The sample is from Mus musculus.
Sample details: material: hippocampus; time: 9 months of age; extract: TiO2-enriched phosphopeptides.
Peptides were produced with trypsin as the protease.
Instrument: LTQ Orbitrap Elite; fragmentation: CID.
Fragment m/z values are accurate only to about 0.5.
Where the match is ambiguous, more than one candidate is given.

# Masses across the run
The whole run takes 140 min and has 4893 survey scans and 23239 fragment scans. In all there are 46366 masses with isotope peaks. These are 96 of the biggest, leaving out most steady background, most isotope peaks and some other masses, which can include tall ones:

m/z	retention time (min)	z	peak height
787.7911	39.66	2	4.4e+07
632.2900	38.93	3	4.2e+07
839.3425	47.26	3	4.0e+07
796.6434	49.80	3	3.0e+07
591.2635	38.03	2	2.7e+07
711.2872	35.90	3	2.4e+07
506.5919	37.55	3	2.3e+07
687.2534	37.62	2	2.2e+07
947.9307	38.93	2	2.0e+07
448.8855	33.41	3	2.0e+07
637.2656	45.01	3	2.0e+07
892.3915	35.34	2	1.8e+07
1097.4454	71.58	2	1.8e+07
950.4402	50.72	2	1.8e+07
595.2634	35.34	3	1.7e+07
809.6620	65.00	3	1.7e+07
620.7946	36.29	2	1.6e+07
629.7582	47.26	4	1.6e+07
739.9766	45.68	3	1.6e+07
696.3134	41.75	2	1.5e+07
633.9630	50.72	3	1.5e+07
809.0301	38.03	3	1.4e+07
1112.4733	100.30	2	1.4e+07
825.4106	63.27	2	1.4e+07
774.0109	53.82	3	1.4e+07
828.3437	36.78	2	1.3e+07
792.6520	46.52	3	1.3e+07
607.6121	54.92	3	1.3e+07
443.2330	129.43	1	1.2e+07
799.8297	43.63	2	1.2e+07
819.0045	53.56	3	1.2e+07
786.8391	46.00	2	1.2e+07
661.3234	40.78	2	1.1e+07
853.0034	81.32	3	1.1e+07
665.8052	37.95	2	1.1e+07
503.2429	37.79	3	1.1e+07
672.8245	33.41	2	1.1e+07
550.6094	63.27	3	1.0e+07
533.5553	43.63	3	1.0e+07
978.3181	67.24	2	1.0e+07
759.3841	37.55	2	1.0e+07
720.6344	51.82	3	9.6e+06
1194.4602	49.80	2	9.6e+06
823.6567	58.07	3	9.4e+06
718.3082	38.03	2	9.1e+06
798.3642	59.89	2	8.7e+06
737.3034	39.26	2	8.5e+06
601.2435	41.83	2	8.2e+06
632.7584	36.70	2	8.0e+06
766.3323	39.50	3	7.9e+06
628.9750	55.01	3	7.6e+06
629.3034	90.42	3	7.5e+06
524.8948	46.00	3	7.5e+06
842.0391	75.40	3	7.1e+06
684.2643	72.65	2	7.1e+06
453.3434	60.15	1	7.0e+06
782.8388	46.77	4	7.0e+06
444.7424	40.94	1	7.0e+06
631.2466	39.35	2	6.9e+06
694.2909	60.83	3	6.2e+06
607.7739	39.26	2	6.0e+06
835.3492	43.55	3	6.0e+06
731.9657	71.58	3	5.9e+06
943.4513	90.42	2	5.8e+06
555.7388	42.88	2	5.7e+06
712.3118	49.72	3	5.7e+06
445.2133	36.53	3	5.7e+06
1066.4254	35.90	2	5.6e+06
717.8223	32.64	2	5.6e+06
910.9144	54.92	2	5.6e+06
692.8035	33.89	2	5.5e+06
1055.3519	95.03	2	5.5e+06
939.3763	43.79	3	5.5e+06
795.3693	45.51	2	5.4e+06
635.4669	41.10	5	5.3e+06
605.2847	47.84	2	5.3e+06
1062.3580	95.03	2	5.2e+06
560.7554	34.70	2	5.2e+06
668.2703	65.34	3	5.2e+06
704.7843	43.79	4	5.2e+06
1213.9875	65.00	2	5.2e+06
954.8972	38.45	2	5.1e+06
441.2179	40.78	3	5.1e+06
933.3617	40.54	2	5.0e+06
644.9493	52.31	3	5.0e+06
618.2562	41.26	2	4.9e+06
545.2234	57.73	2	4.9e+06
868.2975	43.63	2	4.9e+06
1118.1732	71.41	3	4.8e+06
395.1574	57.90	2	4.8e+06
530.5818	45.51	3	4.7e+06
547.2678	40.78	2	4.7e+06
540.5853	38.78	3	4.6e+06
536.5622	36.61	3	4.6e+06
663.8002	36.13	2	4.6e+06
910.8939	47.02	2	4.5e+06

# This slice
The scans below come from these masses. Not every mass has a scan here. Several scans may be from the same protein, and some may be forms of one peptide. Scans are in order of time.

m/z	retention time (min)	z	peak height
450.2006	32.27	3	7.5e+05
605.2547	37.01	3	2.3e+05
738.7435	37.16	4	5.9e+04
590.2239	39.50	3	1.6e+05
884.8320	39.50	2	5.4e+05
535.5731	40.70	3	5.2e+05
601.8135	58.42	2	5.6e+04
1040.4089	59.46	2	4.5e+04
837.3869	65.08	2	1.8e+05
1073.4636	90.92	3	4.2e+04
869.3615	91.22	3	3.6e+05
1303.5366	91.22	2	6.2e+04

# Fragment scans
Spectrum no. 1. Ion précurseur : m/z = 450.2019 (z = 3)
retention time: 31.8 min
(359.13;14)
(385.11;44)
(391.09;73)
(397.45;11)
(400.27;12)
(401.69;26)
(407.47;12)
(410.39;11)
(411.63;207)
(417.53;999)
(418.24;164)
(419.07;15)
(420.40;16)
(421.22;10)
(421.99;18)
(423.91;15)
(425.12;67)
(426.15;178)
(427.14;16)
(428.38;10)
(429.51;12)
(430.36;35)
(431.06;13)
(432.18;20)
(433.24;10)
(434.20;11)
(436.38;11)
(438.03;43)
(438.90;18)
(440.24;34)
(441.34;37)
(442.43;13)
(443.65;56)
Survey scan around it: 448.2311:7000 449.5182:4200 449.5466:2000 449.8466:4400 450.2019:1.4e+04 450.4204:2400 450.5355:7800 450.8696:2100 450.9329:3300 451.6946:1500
Hits: unidentified

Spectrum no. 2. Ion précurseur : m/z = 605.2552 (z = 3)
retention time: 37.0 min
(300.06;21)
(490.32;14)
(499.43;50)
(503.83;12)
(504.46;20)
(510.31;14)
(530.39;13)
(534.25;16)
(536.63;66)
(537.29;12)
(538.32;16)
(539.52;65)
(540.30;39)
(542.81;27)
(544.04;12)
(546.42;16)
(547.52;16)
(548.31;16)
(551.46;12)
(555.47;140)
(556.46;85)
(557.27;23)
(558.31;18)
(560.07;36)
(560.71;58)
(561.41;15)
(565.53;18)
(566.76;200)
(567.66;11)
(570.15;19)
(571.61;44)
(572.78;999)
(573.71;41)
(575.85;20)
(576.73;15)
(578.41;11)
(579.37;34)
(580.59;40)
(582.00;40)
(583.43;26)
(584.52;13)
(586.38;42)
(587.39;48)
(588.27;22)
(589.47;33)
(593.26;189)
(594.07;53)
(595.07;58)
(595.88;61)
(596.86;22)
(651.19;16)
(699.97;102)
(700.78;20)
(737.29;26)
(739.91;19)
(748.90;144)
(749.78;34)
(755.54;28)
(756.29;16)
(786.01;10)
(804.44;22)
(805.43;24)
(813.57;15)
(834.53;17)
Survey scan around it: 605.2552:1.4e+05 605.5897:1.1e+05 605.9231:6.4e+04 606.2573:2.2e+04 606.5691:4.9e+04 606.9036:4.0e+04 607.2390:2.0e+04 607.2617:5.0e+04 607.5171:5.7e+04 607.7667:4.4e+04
Hits:
1) STEPS[Phospho]HSRDAS[Phospho]PVGVK [speculative, 35%]
2) STEPS[Phospho]HS[Phospho]RDASPVGVK [speculative, 30%]
3) STEPSHS[Phospho]RDAS[Phospho]PVGVK [speculative, 10%]
Protein: Voltage-dependent calcium channel gamma-2 subunit (Cacng2, O88602), if the peptide is right
Peak assignments (top candidate): parent-H3PO4³⁺ at 572.78 | y13-H3PO4²⁺ at 699.97 | y7 at 737.29 | y13²⁺ at 748.90

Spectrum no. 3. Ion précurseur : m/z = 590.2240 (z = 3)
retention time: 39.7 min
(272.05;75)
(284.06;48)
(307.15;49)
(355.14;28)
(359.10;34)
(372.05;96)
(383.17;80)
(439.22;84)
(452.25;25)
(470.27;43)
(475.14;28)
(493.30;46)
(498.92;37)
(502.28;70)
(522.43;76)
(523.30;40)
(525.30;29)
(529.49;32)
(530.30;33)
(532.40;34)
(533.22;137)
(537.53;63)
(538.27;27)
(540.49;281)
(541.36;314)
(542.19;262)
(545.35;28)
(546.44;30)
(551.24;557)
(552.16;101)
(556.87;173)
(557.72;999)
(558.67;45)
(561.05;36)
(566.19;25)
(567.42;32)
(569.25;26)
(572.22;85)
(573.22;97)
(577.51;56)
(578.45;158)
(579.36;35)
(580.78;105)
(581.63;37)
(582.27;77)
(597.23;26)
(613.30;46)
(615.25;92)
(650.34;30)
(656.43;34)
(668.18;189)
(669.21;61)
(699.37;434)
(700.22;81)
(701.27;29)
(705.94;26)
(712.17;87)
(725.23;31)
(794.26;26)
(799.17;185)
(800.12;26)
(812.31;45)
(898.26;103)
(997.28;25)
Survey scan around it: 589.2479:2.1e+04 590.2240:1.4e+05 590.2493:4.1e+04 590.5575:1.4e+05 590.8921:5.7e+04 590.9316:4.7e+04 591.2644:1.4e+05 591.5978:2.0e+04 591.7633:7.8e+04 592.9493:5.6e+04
Hits:
1) GGQEPAGAGS[Phospho]PS[Phospho]PPEDR [firm, 99%]
Protein: Protocadherin 1 (Pcdh1, F7BJK1)
Peak assignments: y2-H2O at 272.05 | b4 at 372.05 | y7²⁺ at 439.22 | y9-H3PO4²⁺ at 502.28 | y9²⁺ at 551.24 | parent-H3PO4³⁺ at 557.72 | y11-H3PO4²⁺ at 566.19 | b13-H3PO4²⁺ or b12²⁺ at 578.45 | b7 at 597.23 | y5 at 613.30 | y11²⁺ at 615.25 | b8 at 668.18 | b8 iso1 at 669.21 | y13²⁺ at 699.37 | b9 at 725.23 | b10-H3PO4 at 794.26

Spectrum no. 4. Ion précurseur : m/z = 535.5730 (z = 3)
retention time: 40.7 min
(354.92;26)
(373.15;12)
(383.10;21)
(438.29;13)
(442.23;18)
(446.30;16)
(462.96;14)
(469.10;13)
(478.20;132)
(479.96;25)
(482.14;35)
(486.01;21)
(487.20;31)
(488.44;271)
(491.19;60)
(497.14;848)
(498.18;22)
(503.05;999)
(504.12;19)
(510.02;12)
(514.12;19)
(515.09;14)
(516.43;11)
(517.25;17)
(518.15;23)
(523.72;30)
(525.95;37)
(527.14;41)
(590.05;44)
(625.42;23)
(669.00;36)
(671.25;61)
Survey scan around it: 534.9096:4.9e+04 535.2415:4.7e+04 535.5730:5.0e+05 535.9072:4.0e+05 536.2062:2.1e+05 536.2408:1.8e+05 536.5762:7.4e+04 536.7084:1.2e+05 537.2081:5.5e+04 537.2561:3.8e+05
Hits:
1) S[Phospho]TSATDTHHVELAR [tentative, 60%]
2) ST[Phospho]SATDTHHVELAR [speculative, 15%]
3) STS[Phospho]ATDTHHVELAR [speculative, 15%]
Protein: Branched-chain alpha-ketoacid dehydrogenase kinase (Bckdk, O55028)
Peak assignments (top candidate): y4 at 488.44 | parent-H3PO4³⁺ at 503.05 | y12²⁺ at 669.00

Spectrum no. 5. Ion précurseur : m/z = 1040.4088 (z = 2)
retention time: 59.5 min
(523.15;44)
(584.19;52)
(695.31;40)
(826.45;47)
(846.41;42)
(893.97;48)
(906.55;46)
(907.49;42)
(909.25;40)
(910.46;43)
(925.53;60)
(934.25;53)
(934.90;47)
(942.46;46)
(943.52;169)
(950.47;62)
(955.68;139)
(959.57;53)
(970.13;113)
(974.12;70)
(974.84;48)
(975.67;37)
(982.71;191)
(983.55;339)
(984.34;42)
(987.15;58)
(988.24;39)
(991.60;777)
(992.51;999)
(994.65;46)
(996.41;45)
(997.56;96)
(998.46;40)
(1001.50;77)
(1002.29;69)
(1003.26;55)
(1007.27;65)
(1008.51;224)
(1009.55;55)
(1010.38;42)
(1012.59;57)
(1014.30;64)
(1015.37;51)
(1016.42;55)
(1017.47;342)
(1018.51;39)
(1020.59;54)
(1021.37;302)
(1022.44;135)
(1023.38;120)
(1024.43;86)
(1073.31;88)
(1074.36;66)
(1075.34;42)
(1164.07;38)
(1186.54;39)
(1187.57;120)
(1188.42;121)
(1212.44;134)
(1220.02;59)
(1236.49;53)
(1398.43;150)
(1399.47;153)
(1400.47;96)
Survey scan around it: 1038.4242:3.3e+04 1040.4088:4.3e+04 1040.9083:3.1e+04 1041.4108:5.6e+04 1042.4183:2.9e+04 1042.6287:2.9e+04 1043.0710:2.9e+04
Hits:
1) GISQS[Phospho]EPDLSC[Carbamidomethyl]MTANM[Oxidation]DK [tentative, 60%]
2) GIS[Phospho]QSEPDLSC[Carbamidomethyl]MTANM[Oxidation]DK [speculative, 25%]
Protein: Voltage-dependent R-type calcium channel subunit alpha-1E (Cacna1e, Q61290)
Peak assignments (top candidate): y4 at 523.15 | b6-H3PO4 at 584.19 | y6 at 695.31 | y7 at 826.45 | b9-H3PO4 at 909.25 | y16²⁺ at 955.68 | parent-H3PO4²⁺ at 991.60 | b10-H3PO4 at 996.41 | b9 at 1007.27 | y9 at 1073.31 | y9 iso1 at 1074.36 | y10 at 1186.54 | b11-H2O at 1236.49 | y12 at 1398.43 | y12 iso1 at 1399.47

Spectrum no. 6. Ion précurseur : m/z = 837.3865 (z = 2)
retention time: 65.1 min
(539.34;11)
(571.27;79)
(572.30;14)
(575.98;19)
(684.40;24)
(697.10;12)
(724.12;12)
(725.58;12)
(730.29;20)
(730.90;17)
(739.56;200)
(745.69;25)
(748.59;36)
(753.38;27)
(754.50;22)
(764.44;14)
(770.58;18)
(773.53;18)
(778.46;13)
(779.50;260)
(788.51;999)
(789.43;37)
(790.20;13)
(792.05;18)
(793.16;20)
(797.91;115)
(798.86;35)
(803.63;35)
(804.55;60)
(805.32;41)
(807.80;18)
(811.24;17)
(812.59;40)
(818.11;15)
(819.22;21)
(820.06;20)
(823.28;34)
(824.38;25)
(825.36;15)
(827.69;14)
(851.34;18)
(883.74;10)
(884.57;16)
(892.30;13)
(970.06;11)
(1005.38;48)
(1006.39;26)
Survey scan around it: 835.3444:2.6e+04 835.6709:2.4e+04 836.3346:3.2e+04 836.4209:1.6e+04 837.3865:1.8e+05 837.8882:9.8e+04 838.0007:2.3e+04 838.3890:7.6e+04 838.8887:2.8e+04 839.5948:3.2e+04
Hits:
1) LLRSS[Phospho]ADS[Phospho]LPGELR [tentative, 45%]
2) LLRS[Phospho]SADS[Phospho]LPGELR [tentative, 40%]
Protein: Nuclear receptor coactivator 5 (Ncoa5, B7ZC24)
Peak assignments (top candidate): b5-H3PO4 at 539.34 | y5 at 571.27 | y5 iso1 at 572.30 | y6 at 684.40 | y7-H3PO4 at 753.38 | parent-H3PO4²⁺ at 788.51 | b7 at 823.28 | b9-H3PO4 at 1005.38 | b9-H3PO4 iso1 at 1006.39

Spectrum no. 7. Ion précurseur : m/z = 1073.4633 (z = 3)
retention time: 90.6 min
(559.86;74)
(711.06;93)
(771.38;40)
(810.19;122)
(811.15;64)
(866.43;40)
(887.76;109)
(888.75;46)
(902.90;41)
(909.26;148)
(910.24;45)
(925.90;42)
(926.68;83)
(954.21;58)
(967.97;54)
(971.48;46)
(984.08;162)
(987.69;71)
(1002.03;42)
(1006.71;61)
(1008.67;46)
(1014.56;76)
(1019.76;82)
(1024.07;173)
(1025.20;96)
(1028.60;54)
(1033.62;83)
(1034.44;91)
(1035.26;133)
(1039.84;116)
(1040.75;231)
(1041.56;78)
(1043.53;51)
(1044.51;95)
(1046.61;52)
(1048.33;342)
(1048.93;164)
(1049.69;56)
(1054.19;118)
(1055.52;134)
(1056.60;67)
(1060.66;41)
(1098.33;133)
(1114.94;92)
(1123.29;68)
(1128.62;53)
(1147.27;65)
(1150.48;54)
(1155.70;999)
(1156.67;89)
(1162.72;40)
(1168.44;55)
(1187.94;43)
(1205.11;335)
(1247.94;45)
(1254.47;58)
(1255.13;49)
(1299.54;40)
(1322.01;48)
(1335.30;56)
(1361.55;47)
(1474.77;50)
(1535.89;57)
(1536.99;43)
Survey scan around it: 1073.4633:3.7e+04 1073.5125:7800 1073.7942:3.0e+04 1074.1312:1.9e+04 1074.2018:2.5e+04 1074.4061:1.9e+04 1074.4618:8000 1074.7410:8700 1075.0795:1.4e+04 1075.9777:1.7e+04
Hits:
1) [Gln->pyro-Glu]-QDS[Phospho]DSDVVDVEDTEQDFIGEDHPVVIPR [tentative, 45%]
2) [Gln->pyro-Glu]-QDSDS[Phospho]DVVDVEDTEQDFIGEDHPVVIPR [tentative, 40%]
Protein: Calmodulin-regulated spectrin-associated protein 1 (Camsap1, A2AHC3)
Peak assignments (top candidate): y10²⁺ at 559.86 | b6 at 711.06 | b7 at 810.19 | b8 at 909.26 | b8 iso1 at 910.24 | y16²⁺ at 926.68 | y17²⁺ at 984.08 | b18-H3PO4²⁺ at 1002.03 | b9 at 1024.07 | b9 iso1 at 1025.20 | y18-H2O²⁺ or y18-NH3²⁺ at 1039.84 | parent-H3PO4³⁺ at 1040.75 | y9-H2O at 1043.53 | y9-NH3 at 1044.51 | y18²⁺ at 1048.33 | y19²⁺ at 1098.33 | b10 at 1123.29 | y20²⁺ at 1155.70 | y21²⁺ at 1205.11

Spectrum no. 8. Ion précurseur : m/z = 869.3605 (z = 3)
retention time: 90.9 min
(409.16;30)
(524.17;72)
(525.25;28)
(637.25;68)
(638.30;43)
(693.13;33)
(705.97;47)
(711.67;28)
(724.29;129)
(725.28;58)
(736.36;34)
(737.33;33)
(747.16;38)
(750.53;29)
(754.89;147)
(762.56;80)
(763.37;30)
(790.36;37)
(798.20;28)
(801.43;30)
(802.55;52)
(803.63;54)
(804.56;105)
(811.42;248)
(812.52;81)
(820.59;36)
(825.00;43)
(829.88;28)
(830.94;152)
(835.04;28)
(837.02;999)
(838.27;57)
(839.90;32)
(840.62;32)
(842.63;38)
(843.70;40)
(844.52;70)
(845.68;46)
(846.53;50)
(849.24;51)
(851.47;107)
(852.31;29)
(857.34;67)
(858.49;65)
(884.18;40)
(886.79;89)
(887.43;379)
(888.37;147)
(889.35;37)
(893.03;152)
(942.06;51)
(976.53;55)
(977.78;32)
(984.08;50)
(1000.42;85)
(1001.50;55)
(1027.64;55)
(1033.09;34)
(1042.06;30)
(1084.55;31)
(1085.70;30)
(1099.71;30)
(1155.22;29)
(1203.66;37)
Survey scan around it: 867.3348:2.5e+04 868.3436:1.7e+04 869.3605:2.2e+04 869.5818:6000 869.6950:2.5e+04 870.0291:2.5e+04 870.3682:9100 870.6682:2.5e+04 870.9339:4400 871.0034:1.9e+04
Hits:
1) AES[Phospho]ADS[Phospho]LGSEDRDLLYSIDAYR [firm, 98%]
Protein: Anillin (Anln, Q8K298)
Peak assignments: y3 at 409.16 | y4 at 524.17 | y4 iso1 at 525.25 | y5 at 637.25 | y6 at 724.29 | y6 iso1 at 725.28 | b14-H3PO4²⁺ at 754.89 | b15-H3PO4²⁺ at 811.42 | parent-H3PO4³⁺ at 837.02 | b15-H2O²⁺ at 851.47 | y15²⁺ at 886.79 | y7 at 887.43 | y7 iso1 at 888.37 | b16-H3PO4²⁺ at 893.03 | y8 at 1000.42 | y8 iso1 at 1001.50 | y18²⁺ at 1084.55

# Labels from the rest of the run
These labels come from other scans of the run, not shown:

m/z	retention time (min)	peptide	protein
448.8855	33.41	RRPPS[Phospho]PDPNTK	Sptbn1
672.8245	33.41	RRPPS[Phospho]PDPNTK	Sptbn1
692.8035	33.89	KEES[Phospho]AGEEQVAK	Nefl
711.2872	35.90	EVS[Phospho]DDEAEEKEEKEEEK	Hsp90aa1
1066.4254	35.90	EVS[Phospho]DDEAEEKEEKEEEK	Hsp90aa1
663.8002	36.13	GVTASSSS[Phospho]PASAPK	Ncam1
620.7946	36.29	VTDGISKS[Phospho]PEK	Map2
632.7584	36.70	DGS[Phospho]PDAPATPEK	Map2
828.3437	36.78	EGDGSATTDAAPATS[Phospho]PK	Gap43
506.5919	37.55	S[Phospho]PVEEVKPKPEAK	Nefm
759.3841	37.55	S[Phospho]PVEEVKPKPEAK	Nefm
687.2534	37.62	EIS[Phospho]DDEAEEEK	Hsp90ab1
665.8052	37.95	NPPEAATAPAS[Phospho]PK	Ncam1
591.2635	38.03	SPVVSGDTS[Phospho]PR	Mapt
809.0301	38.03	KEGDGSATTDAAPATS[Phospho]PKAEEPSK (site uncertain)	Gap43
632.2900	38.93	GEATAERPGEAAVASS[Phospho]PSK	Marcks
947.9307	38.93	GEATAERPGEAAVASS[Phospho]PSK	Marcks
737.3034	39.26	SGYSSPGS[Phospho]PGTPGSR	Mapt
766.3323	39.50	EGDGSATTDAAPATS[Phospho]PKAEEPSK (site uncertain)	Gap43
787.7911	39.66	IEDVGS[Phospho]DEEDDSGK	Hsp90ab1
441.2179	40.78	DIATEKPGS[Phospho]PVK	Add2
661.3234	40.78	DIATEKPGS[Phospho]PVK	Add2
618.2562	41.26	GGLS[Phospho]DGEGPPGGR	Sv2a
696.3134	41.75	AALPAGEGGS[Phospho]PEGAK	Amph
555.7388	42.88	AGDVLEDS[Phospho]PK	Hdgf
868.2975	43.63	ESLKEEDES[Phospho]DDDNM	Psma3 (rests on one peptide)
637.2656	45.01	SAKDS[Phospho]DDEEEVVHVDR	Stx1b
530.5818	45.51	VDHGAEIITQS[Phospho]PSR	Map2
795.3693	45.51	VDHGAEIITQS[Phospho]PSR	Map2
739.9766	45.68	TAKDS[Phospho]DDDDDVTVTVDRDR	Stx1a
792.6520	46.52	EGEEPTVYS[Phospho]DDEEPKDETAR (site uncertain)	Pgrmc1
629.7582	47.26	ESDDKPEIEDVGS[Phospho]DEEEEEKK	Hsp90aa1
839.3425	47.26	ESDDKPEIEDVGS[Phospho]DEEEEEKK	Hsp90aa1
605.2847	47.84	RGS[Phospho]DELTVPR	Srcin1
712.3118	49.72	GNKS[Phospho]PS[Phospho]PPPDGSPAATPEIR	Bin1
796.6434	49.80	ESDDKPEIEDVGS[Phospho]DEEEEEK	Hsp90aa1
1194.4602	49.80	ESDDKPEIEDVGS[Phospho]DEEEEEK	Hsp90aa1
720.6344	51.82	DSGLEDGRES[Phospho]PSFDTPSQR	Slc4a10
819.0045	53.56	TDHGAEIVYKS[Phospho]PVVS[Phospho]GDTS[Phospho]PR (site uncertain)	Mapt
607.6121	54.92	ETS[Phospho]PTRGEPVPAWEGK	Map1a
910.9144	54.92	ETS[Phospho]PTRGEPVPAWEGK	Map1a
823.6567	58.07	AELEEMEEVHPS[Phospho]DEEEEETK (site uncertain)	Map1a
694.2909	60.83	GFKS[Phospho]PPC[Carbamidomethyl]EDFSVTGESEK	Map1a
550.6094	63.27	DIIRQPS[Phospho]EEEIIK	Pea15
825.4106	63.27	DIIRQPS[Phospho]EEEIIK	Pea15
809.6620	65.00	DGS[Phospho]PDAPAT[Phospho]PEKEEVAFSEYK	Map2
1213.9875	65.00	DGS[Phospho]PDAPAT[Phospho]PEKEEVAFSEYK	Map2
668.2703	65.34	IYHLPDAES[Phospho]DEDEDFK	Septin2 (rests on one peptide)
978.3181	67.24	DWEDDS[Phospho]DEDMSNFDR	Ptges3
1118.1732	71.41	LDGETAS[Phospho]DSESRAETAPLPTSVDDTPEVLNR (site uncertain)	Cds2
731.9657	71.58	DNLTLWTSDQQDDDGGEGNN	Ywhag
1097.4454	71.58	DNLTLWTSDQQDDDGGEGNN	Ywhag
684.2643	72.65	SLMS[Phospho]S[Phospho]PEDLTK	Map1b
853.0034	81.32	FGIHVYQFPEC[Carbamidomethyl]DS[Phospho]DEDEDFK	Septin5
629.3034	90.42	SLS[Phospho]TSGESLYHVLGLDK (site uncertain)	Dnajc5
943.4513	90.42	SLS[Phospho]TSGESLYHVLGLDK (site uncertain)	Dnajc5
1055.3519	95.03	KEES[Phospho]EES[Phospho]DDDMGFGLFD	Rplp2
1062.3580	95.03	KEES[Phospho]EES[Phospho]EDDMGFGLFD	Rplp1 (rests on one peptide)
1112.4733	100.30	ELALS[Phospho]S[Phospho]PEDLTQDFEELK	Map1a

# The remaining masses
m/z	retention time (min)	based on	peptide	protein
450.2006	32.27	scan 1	unknown	-
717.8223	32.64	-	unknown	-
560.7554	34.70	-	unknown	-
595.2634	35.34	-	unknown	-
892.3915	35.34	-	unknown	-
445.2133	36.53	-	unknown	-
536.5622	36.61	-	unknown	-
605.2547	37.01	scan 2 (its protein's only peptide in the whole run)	STEPS[Phospho]HSRDAS[Phospho]PVGVK (only a guess)	Cacng2, if the peptide is right (rests on one peptide)
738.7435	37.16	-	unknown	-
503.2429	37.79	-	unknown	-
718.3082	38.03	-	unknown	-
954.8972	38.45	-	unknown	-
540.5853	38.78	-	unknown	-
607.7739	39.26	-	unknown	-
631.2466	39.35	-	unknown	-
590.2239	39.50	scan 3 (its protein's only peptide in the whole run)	GGQEPAGAGS[Phospho]PS[Phospho]PPEDR	Pcdh1 (rests on one peptide)
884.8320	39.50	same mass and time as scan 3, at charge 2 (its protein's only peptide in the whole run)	GGQEPAGAGS[Phospho]PS[Phospho]PPEDR	Pcdh1 (rests on one peptide)
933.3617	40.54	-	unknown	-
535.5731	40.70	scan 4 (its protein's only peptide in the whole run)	S[Phospho]TSATDTHHVELAR (site uncertain)	Bckdk (rests on one peptide)
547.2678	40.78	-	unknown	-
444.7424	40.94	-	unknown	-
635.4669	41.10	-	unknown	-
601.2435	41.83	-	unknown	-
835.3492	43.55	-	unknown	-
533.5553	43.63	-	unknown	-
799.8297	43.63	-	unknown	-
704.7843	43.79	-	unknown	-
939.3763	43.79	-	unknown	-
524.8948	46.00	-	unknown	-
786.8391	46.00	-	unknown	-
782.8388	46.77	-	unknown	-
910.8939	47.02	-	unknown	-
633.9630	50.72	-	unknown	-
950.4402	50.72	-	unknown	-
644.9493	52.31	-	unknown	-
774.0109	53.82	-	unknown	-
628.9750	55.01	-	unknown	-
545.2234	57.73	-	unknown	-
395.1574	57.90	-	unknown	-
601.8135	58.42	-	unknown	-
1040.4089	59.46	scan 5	GISQS[Phospho]EPDLSC[Carbamidomethyl]MTANM[Oxidation]DK (site uncertain)	Cacna1e
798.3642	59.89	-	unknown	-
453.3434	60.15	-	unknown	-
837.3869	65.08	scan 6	LLRSS[Phospho]ADS[Phospho]LPGELR (site uncertain)	Ncoa5
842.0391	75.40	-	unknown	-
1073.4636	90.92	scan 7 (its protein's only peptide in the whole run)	[Gln->pyro-Glu]-QDS[Phospho]DSDVVDVEDTEQDFIGEDHPVVIPR (site uncertain)	Camsap1 (rests on one peptide)
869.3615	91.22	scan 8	AES[Phospho]ADS[Phospho]LGSEDRDLLYSIDAYR	Anln
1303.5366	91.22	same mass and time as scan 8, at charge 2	AES[Phospho]ADS[Phospho]LGSEDRDLLYSIDAYR	Anln
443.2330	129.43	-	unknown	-